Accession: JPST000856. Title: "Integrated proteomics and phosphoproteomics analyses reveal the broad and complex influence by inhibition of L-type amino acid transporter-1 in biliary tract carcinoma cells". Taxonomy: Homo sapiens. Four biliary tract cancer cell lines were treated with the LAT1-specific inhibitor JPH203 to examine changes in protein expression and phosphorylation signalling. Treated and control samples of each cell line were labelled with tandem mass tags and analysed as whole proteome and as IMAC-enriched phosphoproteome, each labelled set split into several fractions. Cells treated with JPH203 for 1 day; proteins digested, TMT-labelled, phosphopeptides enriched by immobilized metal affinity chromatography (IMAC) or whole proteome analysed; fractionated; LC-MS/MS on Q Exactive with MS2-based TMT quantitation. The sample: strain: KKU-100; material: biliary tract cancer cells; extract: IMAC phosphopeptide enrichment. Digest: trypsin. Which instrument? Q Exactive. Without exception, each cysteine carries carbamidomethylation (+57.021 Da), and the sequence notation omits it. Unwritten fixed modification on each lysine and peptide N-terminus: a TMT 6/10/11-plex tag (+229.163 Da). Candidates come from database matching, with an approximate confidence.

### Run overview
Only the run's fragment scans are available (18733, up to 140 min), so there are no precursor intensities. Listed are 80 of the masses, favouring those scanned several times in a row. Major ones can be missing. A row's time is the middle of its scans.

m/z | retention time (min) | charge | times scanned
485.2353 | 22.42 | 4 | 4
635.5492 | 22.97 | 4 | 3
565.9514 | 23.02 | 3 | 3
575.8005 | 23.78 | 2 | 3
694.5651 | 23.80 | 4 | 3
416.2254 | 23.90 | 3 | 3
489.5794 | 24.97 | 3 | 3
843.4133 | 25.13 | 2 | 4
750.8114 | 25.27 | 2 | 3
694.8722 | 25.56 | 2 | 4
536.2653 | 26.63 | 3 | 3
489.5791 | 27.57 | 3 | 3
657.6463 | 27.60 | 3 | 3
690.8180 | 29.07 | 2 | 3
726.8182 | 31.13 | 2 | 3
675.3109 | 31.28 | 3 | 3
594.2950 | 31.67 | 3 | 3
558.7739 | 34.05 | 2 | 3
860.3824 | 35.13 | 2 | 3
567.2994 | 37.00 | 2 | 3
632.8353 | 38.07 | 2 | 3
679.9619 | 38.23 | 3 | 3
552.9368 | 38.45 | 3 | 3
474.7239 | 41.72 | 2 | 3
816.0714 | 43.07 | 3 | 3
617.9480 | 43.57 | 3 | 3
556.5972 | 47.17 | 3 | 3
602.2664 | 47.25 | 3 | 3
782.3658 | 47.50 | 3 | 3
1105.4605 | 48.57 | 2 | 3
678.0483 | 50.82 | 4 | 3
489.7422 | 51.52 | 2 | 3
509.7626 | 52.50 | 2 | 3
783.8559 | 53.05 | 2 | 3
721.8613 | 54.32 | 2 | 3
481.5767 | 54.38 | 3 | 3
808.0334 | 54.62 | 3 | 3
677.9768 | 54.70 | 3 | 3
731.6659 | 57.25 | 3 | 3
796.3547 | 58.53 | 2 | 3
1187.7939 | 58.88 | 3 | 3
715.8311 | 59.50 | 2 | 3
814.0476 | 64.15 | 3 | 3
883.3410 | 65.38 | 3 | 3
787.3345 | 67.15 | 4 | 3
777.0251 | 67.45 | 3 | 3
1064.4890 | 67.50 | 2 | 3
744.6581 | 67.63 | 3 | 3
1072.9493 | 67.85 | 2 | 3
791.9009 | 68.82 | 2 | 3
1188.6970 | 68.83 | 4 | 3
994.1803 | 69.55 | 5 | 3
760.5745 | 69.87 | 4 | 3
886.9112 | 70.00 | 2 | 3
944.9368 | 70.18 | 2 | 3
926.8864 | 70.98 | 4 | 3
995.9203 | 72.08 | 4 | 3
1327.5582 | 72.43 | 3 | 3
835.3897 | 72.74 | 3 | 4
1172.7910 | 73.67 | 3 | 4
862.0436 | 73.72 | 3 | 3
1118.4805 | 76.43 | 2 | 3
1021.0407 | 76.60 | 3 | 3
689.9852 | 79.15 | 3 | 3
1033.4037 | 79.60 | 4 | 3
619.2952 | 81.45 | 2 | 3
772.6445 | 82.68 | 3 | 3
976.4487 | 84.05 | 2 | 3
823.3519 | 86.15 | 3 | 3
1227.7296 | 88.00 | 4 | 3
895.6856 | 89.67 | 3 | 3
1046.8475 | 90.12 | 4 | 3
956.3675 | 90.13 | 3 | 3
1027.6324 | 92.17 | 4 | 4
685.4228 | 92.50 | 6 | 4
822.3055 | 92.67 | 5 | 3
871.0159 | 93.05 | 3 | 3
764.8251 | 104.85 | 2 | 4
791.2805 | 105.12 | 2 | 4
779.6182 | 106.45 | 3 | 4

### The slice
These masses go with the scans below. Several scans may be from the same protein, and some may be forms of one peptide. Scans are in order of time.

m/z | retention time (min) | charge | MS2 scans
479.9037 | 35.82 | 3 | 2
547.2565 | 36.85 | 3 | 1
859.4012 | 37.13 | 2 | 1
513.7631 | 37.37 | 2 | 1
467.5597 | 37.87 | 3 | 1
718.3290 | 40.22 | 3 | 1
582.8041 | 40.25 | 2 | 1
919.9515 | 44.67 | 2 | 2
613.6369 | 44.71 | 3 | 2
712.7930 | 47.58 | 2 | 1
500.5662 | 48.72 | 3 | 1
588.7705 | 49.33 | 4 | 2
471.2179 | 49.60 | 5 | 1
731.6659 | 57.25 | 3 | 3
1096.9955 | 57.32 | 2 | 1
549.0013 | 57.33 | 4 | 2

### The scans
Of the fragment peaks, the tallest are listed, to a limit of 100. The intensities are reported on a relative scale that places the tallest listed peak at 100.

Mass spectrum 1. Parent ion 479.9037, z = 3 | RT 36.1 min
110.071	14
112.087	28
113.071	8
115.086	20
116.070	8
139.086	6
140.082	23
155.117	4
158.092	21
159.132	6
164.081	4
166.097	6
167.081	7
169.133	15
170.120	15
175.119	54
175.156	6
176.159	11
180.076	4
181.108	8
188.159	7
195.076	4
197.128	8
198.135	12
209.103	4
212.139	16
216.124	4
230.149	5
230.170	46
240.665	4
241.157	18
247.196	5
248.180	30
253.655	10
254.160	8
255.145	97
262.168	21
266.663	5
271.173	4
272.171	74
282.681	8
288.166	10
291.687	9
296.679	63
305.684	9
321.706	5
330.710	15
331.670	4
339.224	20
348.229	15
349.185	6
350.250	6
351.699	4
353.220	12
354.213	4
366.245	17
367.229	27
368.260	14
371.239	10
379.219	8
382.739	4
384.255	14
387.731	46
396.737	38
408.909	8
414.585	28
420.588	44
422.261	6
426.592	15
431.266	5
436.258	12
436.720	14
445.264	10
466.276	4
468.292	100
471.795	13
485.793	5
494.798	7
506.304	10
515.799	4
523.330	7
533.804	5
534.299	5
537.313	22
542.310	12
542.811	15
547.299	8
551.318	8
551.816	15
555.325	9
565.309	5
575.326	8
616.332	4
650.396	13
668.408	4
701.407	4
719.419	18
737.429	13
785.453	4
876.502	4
Peptide: HRS(+79.97)LS(+79.97)PVPR 0.99
From: BCLAF1 and THRAP3 family member 3 (BCLAF3, A2AJT9)
Annotation: 110.071 H immonium | 112.087 R-NH3 immonium | 158.092 y1-NH3 | 175.119 y1 | 230.170 tag ion | 253.655 b2-NH3²⁺ | 254.160 y2-H2O | 255.145 y2-NH3 | 262.168 b2²⁺ | 272.171 y2 | 296.679 b3-H3PO4²⁺ | 353.220 b4-H3PO4²⁺ | 354.213 y3-NH3 | 367.229 b1 | 371.239 y3 | 436.720 b5-H3PO4²⁺ | 468.292 y4 | 506.304 b2-NH3 | 523.330 b2 | 537.313 y5-H3PO4 | 650.396 y6-H3PO4

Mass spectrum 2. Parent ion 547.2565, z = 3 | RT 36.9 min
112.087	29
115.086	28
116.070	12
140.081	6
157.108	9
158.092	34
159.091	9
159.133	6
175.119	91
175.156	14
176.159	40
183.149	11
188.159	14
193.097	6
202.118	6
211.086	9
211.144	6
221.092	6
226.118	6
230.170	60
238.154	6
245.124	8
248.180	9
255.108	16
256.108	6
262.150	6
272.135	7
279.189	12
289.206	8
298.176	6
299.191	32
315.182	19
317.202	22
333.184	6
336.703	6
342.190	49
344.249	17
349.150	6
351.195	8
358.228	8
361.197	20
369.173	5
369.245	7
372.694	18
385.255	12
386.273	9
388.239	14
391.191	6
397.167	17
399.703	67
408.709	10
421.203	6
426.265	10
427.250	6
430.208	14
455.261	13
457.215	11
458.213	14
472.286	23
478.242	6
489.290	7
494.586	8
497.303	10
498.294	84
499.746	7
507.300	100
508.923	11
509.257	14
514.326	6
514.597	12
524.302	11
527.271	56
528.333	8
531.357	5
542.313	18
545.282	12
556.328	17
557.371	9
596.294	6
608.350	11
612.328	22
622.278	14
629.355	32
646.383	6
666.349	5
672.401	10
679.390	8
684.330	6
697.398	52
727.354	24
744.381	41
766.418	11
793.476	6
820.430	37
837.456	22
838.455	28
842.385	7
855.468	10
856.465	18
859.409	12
Peptide: RGADDDRPS(+79.97)WR 0.99
From: Eukaryotic translation initiation factor 3 subunit A (EIF3A, Q14152)
Annotation: 112.087 R-NH3 immonium | 157.108 y1-H2O | 158.092 y1-NH3 | 159.091 W immonium | 175.119 y1 | 230.170 tag ion | 315.182 b4²⁺ | 342.190 y5-H3PO4²⁺ | 361.197 y2 | 372.694 b5²⁺ | 386.273 b1 | 399.703 y6-H3PO4²⁺ | 421.203 b6-H2O²⁺ | 426.265 b2-NH3 | 430.208 b6²⁺ | 457.215 y7-H3PO4²⁺ | 497.303 b3-NH3 | 499.746 b7-NH3²⁺ | 514.326 b3 | 514.597 prec-H3PO4³⁺ | 527.271 y4-H3PO4 | 612.328 b4-NH3 | 629.355 b4 | 684.330 b10-H3PO4²⁺ | 727.354 b5-NH3 | 744.381 b5 | 842.385 b6-NH3 | 859.409 b6

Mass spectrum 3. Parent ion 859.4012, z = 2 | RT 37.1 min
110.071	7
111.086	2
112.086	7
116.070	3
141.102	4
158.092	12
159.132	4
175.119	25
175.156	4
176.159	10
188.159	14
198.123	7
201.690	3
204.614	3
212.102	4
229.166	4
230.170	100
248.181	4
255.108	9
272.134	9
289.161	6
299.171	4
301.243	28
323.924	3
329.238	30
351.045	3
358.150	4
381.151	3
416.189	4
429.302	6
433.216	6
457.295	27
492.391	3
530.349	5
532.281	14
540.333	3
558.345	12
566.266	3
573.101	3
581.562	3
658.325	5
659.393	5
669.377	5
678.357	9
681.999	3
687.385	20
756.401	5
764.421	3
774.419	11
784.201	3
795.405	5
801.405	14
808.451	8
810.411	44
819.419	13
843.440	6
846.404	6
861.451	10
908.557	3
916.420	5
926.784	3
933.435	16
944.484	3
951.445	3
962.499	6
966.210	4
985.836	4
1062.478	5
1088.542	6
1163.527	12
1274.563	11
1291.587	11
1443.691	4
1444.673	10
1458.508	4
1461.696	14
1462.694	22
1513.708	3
Peptide: VQTESSTGS(+79.97)VGSNR 0.98
From: Protein pelota homolog (PELO, Q9BRX2)
Annotation: 112.086 R-NH3 immonium | 158.092 y1-NH3 | 175.119 y1 | 230.170 tag ion | 272.134 y2-NH3 | 289.161 y2 | 301.243 a1 | 329.238 b1 | 416.189 y4-NH3 | 429.302 a2 | 433.216 y4 | 457.295 b2 | 530.349 a3 | 532.281 y5 | 540.333 b3-H2O | 558.345 b3 | 658.325 y7-H3PO4 | 659.393 a4 | 669.377 b4-H2O | 687.385 b4 | 756.401 b5-H2O | 774.419 b5 | 810.411 prec-H3PO4²⁺ | 843.440 b6-H2O | 846.404 y9-H3PO4 | 861.451 b6 | 933.435 y10-H3PO4 | 944.484 b7-H2O | 962.499 b7 | 1062.478 y11-H3PO4 | 1088.542 b9-H3PO4 | 1163.527 y12-H3PO4 | 1291.587 y13-H3PO4

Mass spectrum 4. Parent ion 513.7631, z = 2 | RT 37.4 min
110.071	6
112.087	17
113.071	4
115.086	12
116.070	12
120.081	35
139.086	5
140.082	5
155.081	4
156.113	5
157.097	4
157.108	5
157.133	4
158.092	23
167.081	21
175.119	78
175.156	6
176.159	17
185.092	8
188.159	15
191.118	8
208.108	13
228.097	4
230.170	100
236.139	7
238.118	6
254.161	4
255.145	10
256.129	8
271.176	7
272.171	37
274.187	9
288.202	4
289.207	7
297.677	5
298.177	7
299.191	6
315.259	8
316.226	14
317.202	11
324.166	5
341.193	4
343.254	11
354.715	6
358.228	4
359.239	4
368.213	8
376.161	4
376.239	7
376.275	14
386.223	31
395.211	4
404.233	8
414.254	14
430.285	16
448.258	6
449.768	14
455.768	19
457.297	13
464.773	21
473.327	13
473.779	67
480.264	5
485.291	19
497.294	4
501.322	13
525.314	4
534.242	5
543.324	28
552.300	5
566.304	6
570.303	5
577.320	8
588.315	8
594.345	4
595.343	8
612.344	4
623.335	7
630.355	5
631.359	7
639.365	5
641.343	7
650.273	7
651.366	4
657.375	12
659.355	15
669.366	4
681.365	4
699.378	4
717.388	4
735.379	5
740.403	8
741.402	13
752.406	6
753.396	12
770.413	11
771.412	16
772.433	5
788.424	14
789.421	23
Peptide: LSASS(+79.97)PR 0.50; else ISASS(+79.97)PR 0.50
The sequence fits with Ile and with Leu.
From: Zinc finger MYND domain-containing protein 11 (ZMYND11, Q15326) (or a close relative)
Annotation for the leading candidate: 112.087 R-NH3 immonium | 157.108 y1-H2O | 158.092 y1-NH3 | 175.119 y1 | 230.170 tag ion | 254.161 y2-H2O | 255.145 y2-NH3 | 272.171 y2 | 315.259 a1 | 341.193 y3-H3PO4 | 343.254 b1 | 430.285 b2 | 464.773 prec-H3PO4²⁺ | 473.327 a3 | 501.322 b3 | 657.375 b5-H3PO4

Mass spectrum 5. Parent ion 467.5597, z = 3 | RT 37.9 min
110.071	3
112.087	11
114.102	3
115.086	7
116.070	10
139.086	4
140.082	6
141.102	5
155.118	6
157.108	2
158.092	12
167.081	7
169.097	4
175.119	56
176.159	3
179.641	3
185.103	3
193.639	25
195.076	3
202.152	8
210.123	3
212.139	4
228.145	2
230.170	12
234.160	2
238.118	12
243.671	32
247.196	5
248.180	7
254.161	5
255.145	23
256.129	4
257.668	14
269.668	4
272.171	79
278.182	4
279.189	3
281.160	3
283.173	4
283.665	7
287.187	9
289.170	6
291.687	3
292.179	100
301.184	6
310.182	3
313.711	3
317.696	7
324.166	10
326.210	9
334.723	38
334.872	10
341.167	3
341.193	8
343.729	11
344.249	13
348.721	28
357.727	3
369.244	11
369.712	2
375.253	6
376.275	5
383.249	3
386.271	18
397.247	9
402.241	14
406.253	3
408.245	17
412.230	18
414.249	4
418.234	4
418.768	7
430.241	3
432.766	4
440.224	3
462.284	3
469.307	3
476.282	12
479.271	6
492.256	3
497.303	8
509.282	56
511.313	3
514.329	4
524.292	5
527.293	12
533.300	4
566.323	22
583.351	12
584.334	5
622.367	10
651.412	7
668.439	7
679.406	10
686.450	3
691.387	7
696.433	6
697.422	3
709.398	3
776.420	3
Peptide: RQS(+79.97)LPAS(+79.97)PR 0.99
From: MAP7 domain-containing protein 1 (MAP7D1, Q3KQU3)
Annotation: 112.087 R-NH3 immonium | 141.102 internal PA-CO | 157.108 y1-H2O | 158.092 y1-NH3 | 169.097 internal PA | 175.119 y1 | 193.639 b1²⁺ | 230.170 tag ion | 254.161 y2-H2O | 255.145 y2-NH3 | 257.668 b2²⁺ | 272.171 y2 | 292.179 b3-H3PO4²⁺ | 341.167 b3²⁺ | 341.193 y3-H3PO4 | 348.721 b4-H3PO4²⁺ | 386.271 b1 | 397.247 b5-H3PO4²⁺ | 412.230 y4-H3PO4 | 432.766 b6-H3PO4²⁺ | 497.303 b2-NH3 | 509.282 y5-H3PO4 | 514.329 b2 | 583.351 b3-H3PO4 | 622.367 y6-H3PO4 | 696.433 b4-H3PO4

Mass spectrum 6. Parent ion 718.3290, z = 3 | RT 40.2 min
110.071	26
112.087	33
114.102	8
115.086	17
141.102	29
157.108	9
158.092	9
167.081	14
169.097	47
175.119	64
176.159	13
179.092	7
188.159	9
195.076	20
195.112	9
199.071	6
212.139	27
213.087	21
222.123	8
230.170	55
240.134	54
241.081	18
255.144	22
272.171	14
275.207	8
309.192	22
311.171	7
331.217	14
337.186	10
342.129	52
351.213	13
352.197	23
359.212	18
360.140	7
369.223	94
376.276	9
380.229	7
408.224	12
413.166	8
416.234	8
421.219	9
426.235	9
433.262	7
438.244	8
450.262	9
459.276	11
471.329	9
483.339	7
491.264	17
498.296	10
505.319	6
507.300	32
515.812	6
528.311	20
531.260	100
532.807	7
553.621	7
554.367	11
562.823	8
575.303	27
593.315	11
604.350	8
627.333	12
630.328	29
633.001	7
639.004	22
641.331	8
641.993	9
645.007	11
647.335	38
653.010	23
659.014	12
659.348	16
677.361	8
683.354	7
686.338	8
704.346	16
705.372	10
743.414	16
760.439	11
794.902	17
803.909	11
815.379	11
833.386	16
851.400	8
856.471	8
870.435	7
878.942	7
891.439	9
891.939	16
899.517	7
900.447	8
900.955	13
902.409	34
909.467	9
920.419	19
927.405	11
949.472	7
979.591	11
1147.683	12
Peptide: EGDVLRRS(+79.97)EEHS(+79.97)PPR 0.99
From: RNA-binding protein 12B (RBM12B, Q8IXT5)
Annotation: 110.071 H immonium | 112.087 R-NH3 immonium | 157.108 y1-H2O | 158.092 y1-NH3 | 175.119 y1 | 230.170 tag ion | 255.144 y2-NH3 | 272.171 y2 | 331.217 a1 | 351.213 y3-H2O | 352.197 y3-NH3 | 359.212 b1 | 369.223 y3 | 416.234 b2 | 438.244 y4-H3PO4 | 450.262 b6²⁺ | 528.311 b7²⁺ | 531.260 b3 | 562.823 b8-H3PO4²⁺ | 575.303 y5-H3PO4 | 630.328 b4 | 704.346 y6-H3PO4 | 743.414 b5 | 833.386 y7-H3PO4 | 899.517 b6

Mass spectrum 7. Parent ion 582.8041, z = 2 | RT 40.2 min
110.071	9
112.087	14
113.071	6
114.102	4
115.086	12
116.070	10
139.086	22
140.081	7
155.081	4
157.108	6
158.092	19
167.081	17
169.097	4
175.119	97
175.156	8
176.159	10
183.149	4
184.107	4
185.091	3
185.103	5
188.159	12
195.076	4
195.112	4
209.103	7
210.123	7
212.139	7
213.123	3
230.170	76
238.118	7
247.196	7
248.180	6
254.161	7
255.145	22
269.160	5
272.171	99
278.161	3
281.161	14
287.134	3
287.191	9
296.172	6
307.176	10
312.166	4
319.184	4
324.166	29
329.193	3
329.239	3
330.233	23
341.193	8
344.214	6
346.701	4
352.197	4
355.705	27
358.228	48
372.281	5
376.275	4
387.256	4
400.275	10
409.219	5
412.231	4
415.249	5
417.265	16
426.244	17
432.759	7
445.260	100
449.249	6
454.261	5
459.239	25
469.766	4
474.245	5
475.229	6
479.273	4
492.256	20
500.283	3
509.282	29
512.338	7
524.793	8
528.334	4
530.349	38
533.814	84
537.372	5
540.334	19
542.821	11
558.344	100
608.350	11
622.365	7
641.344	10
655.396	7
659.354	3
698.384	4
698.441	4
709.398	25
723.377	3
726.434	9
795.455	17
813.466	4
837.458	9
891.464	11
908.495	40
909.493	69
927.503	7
Peptide: QSLPAS(+79.97)PR 0.99
From: MAP7 domain-containing protein 1 (MAP7D1, Q3KQU3)
Annotation: 112.087 R-NH3 immonium | 157.108 y1-H2O | 158.092 y1-NH3 | 169.097 internal PA | 175.119 y1 | 230.170 tag ion | 254.161 y2-H2O | 255.145 y2-NH3 | 272.171 y2 | 330.233 a1 | 341.193 y3-H3PO4 | 358.228 b1 | 412.231 y4-H3PO4 | 417.265 a2 | 445.260 b2 | 509.282 y5-H3PO4 | 530.349 a3 | 533.814 prec-H3PO4²⁺ | 540.334 b3-H2O | 558.344 b3 | 622.365 y6-H3PO4 | 655.396 b4 | 698.441 a5 | 726.434 b5 | 795.455 b6-H3PO4

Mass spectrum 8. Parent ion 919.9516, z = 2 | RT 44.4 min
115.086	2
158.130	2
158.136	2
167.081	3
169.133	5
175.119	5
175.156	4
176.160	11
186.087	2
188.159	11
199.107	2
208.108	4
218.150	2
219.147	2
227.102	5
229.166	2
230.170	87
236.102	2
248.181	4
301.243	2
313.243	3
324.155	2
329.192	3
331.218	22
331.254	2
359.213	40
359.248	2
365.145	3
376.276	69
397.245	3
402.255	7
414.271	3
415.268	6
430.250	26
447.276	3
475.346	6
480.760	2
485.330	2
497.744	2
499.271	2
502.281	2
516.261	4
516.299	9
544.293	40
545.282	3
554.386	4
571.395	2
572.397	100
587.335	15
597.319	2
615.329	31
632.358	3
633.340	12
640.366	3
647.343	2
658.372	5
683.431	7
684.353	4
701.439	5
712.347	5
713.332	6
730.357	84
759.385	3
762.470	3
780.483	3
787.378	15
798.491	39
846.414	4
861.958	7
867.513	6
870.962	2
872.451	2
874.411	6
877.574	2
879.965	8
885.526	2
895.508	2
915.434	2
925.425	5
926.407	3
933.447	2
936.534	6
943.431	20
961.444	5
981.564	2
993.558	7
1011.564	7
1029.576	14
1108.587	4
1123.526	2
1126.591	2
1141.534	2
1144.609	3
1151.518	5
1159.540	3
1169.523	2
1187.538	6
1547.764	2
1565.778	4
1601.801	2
Peptide: EANAN(+0.98)GS(+79.97)SPEPVK 0.90
From: MAP7 domain-containing protein 1 (MAP7D1, Q3KQU3)
Annotation: 186.087 internal AN | 199.107 internal PE-CO | 227.102 internal PE | 230.170 tag ion | 324.155 internal PEP | 331.218 a1 | 359.213 b1 | 359.248 y1-NH3 | 376.276 y1 | 402.255 a2 | 430.250 b2 | 475.346 y2 | 516.299 a3 | 544.293 b3 | 554.386 y3-H2O | 572.397 y3 | 587.335 a4 | 597.319 b4-H2O | 615.329 b4 | 683.431 y4-H2O | 701.439 y4 | 712.347 b5-H2O | 713.332 b5-NH3 | 730.357 b5 | 759.385 a6 | 780.483 y5-H2O | 787.378 b6 | 798.491 y5 | 867.513 y6-H2O | 870.962 prec-H3PO4²⁺ | 885.526 y6 | 943.431 b8-H3PO4 | 1011.564 y8-H3PO4 | 1126.591 y9-H3PO4 | 1169.523 b10-H3PO4

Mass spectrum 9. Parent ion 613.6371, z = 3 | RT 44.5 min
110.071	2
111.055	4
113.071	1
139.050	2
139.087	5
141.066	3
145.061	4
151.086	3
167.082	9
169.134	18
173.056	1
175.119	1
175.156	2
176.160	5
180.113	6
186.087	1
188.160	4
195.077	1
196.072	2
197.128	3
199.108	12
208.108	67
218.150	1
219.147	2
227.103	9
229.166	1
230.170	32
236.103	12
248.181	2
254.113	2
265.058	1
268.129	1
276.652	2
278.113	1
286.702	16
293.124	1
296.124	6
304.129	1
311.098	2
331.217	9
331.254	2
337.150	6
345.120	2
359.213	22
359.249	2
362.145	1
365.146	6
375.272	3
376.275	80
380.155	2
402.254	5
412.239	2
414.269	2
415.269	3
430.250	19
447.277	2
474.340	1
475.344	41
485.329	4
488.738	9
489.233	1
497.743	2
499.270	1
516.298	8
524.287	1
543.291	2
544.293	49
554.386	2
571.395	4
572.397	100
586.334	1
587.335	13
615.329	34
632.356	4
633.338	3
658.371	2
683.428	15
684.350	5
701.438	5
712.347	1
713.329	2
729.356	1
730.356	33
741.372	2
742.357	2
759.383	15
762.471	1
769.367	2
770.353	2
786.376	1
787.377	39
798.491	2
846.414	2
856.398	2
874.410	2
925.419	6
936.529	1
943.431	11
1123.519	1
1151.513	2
The same neutral mass as scan 8, at another charge and at about the same time. The peaks in common include scan 8's b4, b5, b6, y1, y2, y3, y4 and y5.
Peptide: EANAN(+0.98)GS(+79.97)SPEPVK 0.90
From: MAP7 domain-containing protein 1 (MAP7D1, Q3KQU3)
Annotation: 145.061 internal N(+0.98)G-CO | 169.134 internal PV-CO | 173.056 internal N(+0.98)G | 186.087 internal AN | 197.128 internal PV | 199.108 internal PE-CO | 227.103 internal PE | 230.170 tag ion | 286.702 y3²⁺ | 331.217 a1 | 359.213 b1 | 359.249 y1-NH3 | 376.275 y1 | 402.254 a2 | 412.239 b2-H2O | 430.250 b2 | 475.344 y2 | 516.298 a3 | 544.293 b3 | 554.386 y3-H2O | 572.397 y3 | 587.335 a4 | 615.329 b4 | 683.428 y4-H2O | 701.438 y4 | 712.347 b5-H2O | 713.329 b5-NH3 | 730.356 b5 | 759.383 a6 | 769.367 b6-H2O | 770.353 b6-NH3 | 787.377 b6 | 798.491 y5 | 856.398 b7-H3PO4 | 943.431 b8-H3PO4

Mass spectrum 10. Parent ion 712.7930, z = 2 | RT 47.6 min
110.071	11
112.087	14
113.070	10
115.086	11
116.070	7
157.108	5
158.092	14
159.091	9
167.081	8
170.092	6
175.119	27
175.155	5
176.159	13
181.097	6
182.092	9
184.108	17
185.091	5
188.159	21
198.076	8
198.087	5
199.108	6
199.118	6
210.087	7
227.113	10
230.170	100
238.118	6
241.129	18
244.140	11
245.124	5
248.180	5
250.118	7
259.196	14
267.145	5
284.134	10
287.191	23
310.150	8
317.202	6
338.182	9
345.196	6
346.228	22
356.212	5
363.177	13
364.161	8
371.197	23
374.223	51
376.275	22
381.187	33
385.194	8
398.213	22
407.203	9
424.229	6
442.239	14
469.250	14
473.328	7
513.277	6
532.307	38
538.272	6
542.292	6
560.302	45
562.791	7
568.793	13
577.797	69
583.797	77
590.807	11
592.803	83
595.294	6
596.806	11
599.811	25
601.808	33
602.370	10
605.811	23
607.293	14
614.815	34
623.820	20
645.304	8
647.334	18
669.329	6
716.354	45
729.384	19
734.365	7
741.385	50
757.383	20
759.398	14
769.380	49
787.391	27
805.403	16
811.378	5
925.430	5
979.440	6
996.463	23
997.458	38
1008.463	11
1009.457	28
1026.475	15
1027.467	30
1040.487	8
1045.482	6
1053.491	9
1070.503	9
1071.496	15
Peptide: GSWSS(+79.97)APTS(+79.97)R 0.45; else GSWSS(+79.97)APT(+79.97)SR 0.30; else GSWSSAPT(+79.97)S(+79.97)R 0.25
The site of the modification is ambiguous.
From: Pleckstrin homology domain-containing family G member 2 (PLEKHG2, Q9H7P9)
Annotation for the leading candidate: 112.087 R-NH3 immonium | 157.108 y1-H2O | 158.092 y1-NH3 | 159.091 W immonium | 175.119 y1 | 230.170 tag ion | 244.140 y2-H3PO4 | 259.196 a1 | 287.191 b1 | 346.228 a2 | 356.212 b2-H2O | 374.223 b2 | 442.239 y4-H3PO4 | 513.277 y5-H3PO4 | 532.307 a3 | 542.292 b3-H2O | 560.302 b3 | 647.334 b4 | 716.354 b5-H3PO4 | 787.391 b6-H3PO4

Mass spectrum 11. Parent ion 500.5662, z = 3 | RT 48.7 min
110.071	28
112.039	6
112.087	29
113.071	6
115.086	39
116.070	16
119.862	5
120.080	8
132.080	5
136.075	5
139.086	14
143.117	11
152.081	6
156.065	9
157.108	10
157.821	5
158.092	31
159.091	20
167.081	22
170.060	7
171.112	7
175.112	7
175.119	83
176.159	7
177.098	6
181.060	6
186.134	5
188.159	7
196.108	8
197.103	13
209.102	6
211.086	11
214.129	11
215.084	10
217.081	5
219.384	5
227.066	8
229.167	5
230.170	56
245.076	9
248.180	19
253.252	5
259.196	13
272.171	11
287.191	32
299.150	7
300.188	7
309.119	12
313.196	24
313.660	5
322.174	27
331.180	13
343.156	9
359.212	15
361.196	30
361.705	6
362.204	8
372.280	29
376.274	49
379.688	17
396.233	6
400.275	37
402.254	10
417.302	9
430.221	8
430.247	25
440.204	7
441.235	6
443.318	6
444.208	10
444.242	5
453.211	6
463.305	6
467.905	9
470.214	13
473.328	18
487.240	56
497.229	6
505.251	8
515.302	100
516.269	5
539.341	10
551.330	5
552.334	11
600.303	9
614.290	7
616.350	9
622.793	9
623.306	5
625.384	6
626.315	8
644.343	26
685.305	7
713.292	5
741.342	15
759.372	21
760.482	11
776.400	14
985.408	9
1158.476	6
Peptide: GLDEDRGS(+79.97)WR 0.99
From: Eukaryotic translation initiation factor 3 subunit A (EIF3A, Q14152)
Annotation: 112.087 R-NH3 immonium | 157.108 y1-H2O | 158.092 y1-NH3 | 159.091 W immonium | 175.119 y1 | 230.170 tag ion | 259.196 a1 | 287.191 b1 | 322.174 y5-H3PO4²⁺ | 361.196 y2 | 372.280 a2 | 379.688 y6-H3PO4²⁺ | 400.275 b2 | 430.221 y3-H3PO4 | 444.208 y7-H3PO4²⁺ | 467.905 prec-H3PO4³⁺ | 487.240 y4-H3PO4 | 515.302 b3 | 616.350 a4 | 644.343 b4 | 759.372 b5

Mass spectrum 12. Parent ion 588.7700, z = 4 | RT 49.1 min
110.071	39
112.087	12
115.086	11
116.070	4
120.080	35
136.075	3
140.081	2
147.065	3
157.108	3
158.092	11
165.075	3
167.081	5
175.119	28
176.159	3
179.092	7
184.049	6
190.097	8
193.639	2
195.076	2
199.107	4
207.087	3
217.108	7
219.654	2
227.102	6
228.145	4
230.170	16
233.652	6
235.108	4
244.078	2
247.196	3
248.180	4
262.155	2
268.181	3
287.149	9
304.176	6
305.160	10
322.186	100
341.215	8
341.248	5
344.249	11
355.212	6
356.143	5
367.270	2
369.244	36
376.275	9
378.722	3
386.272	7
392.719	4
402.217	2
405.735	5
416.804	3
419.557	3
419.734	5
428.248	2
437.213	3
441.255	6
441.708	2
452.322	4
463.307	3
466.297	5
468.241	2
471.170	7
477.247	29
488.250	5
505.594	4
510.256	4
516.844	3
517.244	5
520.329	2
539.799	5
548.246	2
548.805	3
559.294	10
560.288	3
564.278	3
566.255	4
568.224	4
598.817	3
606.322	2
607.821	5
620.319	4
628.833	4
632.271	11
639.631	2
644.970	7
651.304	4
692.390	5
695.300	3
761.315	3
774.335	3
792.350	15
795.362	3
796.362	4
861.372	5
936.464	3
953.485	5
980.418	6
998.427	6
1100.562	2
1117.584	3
Peptide: RPPEEDFRHS(+79.97)PEEDFR 0.99
From: RNA-binding protein 12B (RBM12B, Q8IXT5)
Annotation: 110.071 H immonium | 112.087 R-NH3 immonium | 120.080 F immonium | 157.108 y1-H2O | 158.092 y1-NH3 | 175.119 y1 | 193.639 b1²⁺ | 199.107 internal PE-CO | 227.102 internal PE | 230.170 tag ion | 233.652 b2-NH3²⁺ | 304.176 y2-H2O | 305.160 y2-NH3 | 322.186 y2 | 355.212 b4²⁺ | 356.143 internal PEE | 386.272 b1 | 419.557 b8³⁺ | 419.734 b5²⁺ | 437.213 y3 | 466.297 b2-NH3 | 468.241 b6-H2O²⁺ | 471.170 y7-H2O²⁺ | 477.247 b6²⁺ | 548.246 y4-H2O | 564.278 prec-H3PO4⁴⁺ | 566.255 y4 | 568.224 internal PPEED | 620.319 b8-NH3²⁺ | 628.833 b8²⁺ | 651.304 y10-H3PO4²⁺ | 692.390 b4-NH3 | 695.300 y5 | 774.335 y6-H2O | 792.350 y6 | 861.372 y7-H3PO4 | 936.464 b6-NH3 | 953.485 b6 | 998.427 y8-H3PO4 | 1100.562 b7

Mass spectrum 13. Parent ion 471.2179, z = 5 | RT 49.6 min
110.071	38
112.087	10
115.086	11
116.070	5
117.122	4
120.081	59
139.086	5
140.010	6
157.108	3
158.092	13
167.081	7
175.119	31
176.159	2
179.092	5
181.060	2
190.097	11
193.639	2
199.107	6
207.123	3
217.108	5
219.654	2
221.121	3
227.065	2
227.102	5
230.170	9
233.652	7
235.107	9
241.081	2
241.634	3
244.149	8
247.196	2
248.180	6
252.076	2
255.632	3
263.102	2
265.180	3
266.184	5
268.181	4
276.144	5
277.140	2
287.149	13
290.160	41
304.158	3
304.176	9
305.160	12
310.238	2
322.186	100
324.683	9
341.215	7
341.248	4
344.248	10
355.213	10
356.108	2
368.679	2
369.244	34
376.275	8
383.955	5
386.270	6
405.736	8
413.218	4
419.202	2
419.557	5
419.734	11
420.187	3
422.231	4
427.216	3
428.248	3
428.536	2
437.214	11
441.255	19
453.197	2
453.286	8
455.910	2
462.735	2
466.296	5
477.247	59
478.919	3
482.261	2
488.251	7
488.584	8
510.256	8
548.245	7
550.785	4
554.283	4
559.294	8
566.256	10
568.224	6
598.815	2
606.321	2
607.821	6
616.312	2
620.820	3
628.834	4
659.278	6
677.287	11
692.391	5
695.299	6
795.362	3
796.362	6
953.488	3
The same neutral mass as scan 12, in a different charge state. The peaks in common include that scan's b6²⁺, b8²⁺, b8³⁺, y1, y2, y3, y4 and y5.
Peptide: RPPEEDFRHS(+79.97)PEEDFR 0.99
From: RNA-binding protein 12B (RBM12B, Q8IXT5)
Annotation: 110.071 H immonium | 112.087 R-NH3 immonium | 120.081 F immonium | 157.108 y1-H2O | 158.092 y1-NH3 | 175.119 y1 | 193.639 b1²⁺ | 199.107 internal PE-CO | 227.102 internal PE | 230.170 tag ion | 233.652 b2-NH3²⁺ | 235.107 internal DF-CO | 263.102 internal DF | 304.176 y2-H2O | 305.160 y2-NH3 | 322.186 y2 | 355.213 b4²⁺ | 386.270 b1 | 419.202 y3-H2O | 419.557 b8³⁺ | 419.734 b5²⁺ | 420.187 y3-NH3 | 437.214 y3 | 453.197 internal PPEE | 466.296 b2-NH3 | 477.247 b6²⁺ | 548.245 y4-H2O | 550.785 b7²⁺ | 566.256 y4 | 568.224 internal PPEED | 628.834 b8²⁺ | 677.287 y5-H2O | 692.391 b4-NH3 | 695.299 y5 | 953.488 b6

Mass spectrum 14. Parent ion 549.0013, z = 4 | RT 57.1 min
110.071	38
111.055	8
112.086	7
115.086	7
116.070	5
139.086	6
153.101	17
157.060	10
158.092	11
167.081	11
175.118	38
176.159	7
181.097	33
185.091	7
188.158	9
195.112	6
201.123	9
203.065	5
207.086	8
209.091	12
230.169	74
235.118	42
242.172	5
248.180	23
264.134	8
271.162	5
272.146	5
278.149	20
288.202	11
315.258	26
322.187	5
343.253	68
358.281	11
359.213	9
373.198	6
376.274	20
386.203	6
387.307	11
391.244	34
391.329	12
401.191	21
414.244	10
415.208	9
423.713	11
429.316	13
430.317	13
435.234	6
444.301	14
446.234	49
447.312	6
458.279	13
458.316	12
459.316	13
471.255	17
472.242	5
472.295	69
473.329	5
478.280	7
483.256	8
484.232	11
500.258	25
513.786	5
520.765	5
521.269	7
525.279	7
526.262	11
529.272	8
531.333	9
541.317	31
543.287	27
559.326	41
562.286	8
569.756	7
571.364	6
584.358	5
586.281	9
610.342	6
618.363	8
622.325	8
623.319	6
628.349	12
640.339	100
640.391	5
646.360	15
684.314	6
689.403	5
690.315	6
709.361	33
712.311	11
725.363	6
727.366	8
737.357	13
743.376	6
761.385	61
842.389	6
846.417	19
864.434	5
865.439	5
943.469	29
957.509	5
Peptide: LESSDLT(+79.97)PPHS(+79.97)PPPSSR 0.99
From: Pleckstrin homology domain-containing family G member 2 (PLEKHG2, Q9H7P9)
Annotation: 110.071 H immonium | 112.086 R-NH3 immonium | 158.092 y1-NH3 | 167.081 internal PS-H2O | 175.118 y1 | 185.091 internal PS | 195.112 internal PP | 203.065 internal SD | 230.169 tag ion | 235.118 internal PH | 272.146 y5²⁺ | 315.258 a1 | 343.253 b1 | 423.713 y8-H3PO4²⁺ | 444.301 a2 | 446.234 y4 | 472.242 y9-H3PO4²⁺ | 472.295 b2 | 520.765 y10-H3PO4²⁺ | 521.269 y10-H3PO4²⁺ isotope | 525.279 y5-H2O | 526.262 y5-NH3 | 531.333 a3 | 541.317 b3-H2O | 543.287 y5 | 559.326 b3 | 569.756 y10²⁺ | 618.363 a4 | 622.325 y6-H2O | 628.349 b4-H2O | 640.339 y6 | 646.360 b4 | 709.361 y7-H3PO4 | 743.376 b5-H2O | 761.385 b5 | 846.417 y8-H3PO4 | 943.469 y9-H3PO4 | 957.509 b7-H3PO4

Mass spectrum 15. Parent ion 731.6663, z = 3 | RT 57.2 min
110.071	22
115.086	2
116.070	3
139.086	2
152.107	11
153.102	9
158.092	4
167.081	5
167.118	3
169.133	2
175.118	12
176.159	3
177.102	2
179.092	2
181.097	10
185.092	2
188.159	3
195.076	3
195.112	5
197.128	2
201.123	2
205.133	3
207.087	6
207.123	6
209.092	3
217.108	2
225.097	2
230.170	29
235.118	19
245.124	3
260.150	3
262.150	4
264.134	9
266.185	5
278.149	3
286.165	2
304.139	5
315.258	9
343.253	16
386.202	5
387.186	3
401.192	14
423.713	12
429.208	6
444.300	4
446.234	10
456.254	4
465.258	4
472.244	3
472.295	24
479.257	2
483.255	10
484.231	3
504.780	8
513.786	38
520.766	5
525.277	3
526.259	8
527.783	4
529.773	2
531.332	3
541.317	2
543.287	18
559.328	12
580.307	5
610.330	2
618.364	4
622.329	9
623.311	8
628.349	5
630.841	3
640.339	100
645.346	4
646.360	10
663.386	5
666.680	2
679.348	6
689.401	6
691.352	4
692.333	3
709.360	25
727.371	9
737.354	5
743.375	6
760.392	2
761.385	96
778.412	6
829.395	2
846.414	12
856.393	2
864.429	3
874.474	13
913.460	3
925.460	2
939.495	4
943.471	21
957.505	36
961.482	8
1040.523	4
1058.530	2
Same neutral mass as scan 14, at another charge and at about the same time. The peaks in common include scan 14's b2, b3, b4, b5, y1, y4, y5 and y6.
Peptide: LESSDLT(+79.97)PPHS(+79.97)PPPSSR 0.99
From: Pleckstrin homology domain-containing family G member 2 (PLEKHG2, Q9H7P9)
Annotation: 110.071 H immonium | 158.092 y1-NH3 | 167.081 internal PS-H2O | 167.118 internal PP-CO | 175.118 y1 | 185.092 internal PS | 195.112 internal PP | 207.123 internal PH-CO | 230.170 tag ion | 235.118 internal PH | 245.124 y2-NH3 | 262.150 y2 | 315.258 a1 | 343.253 b1 | 423.713 y8-H3PO4²⁺ | 429.208 y4-NH3 | 444.300 a2 | 446.234 y4 | 472.244 y9-H3PO4²⁺ | 472.295 b2 | 520.766 y10-H3PO4²⁺ | 525.277 y5-H2O | 526.259 y5-NH3 | 531.332 a3 | 541.317 b3-H2O | 543.287 y5 | 559.328 b3 | 618.364 a4 | 622.329 y6-H2O | 623.311 y6-NH3 | 628.349 b4-H2O | 640.339 y6 | 646.360 b4 | 709.360 y7-H3PO4 | 743.375 b5-H2O | 761.385 b5 | 846.414 y8-H3PO4 | 874.474 b6 | 943.471 y9-H3PO4 | 957.505 b7-H3PO4 | 1040.523 y10-H3PO4

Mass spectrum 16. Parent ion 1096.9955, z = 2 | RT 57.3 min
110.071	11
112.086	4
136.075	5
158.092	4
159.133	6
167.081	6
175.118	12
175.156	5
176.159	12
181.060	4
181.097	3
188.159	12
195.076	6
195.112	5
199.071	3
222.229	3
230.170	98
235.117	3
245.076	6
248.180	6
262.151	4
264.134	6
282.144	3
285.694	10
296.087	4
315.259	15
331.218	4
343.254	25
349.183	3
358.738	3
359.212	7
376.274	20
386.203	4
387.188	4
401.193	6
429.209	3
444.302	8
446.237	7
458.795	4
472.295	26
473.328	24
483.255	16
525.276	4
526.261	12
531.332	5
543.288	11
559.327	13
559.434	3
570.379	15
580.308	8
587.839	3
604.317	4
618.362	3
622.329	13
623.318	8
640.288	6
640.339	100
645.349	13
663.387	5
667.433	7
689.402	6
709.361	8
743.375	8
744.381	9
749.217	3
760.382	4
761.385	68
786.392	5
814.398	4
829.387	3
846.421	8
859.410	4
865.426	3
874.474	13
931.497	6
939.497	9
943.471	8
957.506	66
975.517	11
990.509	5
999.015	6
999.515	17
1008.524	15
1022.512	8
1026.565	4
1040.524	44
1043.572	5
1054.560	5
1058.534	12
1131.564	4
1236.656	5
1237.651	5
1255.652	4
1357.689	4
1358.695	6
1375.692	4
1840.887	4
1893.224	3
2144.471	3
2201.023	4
Same neutral mass as scan 14, at another charge and at about the same time. The peaks in common include that scan's b1, b2, b3, b5, y1, y4, y5 and y6.
Peptide: LESSDLT(+79.97)PPHS(+79.97)PPPSSR 0.99
From: Pleckstrin homology domain-containing family G member 2 (PLEKHG2, Q9H7P9)
Annotation: 110.071 H immonium | 112.086 R-NH3 immonium | 158.092 y1-NH3 | 175.118 y1 | 195.112 internal PP | 230.170 tag ion | 235.117 internal PH | 262.151 y2 | 264.134 internal PPS-H2O | 282.144 internal PPS | 315.259 a1 | 343.254 b1 | 349.183 y3 | 429.209 y4-NH3 | 444.302 a2 | 446.237 y4 | 472.295 b2 | 525.276 y5-H2O | 526.261 y5-NH3 | 531.332 a3 | 543.288 y5 | 559.327 b3 | 622.329 y6-H2O | 623.318 y6-NH3 | 640.339 y6 | 709.361 y7-H3PO4 | 743.375 b5-H2O | 761.385 b5 | 846.421 y8-H3PO4 | 874.474 b6 | 943.471 y9-H3PO4 | 957.506 b7-H3PO4 | 1040.524 y10-H3PO4 | 1054.560 b8-H3PO4

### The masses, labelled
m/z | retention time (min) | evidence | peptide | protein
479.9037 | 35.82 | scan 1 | HRS(+79.97)LS(+79.97)PVPR | BCLAF3
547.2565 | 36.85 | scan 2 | RGADDDRPS(+79.97)WR | EIF3A
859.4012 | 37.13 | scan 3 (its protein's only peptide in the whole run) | VQTESSTGS(+79.97)VGSNR | PELO (rests on one peptide)
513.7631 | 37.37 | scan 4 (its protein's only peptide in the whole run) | LSASS(+79.97)PR (I or L uncertain) | ZMYND11 (or a close relative) (rests on one peptide)
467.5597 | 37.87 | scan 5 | RQS(+79.97)LPAS(+79.97)PR | MAP7D1
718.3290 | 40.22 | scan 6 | EGDVLRRS(+79.97)EEHS(+79.97)PPR | RBM12B
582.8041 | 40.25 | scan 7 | QSLPAS(+79.97)PR | MAP7D1
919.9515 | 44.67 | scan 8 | EANAN(+0.98)GS(+79.97)SPEPVK | MAP7D1
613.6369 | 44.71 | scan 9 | EANAN(+0.98)GS(+79.97)SPEPVK | MAP7D1
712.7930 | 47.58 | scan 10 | GSWSS(+79.97)APTS(+79.97)R (site uncertain) | PLEKHG2
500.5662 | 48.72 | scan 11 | GLDEDRGS(+79.97)WR | EIF3A
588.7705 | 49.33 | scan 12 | RPPEEDFRHS(+79.97)PEEDFR | RBM12B
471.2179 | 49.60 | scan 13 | RPPEEDFRHS(+79.97)PEEDFR | RBM12B
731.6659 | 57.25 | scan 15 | LESSDLT(+79.97)PPHS(+79.97)PPPSSR | PLEKHG2
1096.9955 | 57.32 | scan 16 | LESSDLT(+79.97)PPHS(+79.97)PPPSSR | PLEKHG2
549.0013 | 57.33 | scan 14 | LESSDLT(+79.97)PPHS(+79.97)PPPSSR | PLEKHG2

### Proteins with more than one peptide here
- Scans 2 and 11: 2 peptides of Eukaryotic translation initiation factor 3 subunit A (EIF3A, Q14152). These scans cover residues 980-990 and 1021-1030 of its 1382 residues.
- Scans 5, 7, 8 and 9: 3 peptides of MAP7 domain-containing protein 1 (MAP7D1, Q3KQU3). These scans cover residues 440-448 and 735-747 of its 841 residues.
- Scans 6, 12 and 13: 2 peptides of RNA-binding protein 12B (RBM12B, Q8IXT5). These scans cover residues 243-257 and 701-716 of its 1001 residues.
- Scans 10, 14, 15 and 16: 2 peptides of Pleckstrin homology domain-containing family G member 2 (PLEKHG2, Q9H7P9). These scans cover residues 1251-1267 and 1306-1315 of its 1386 residues.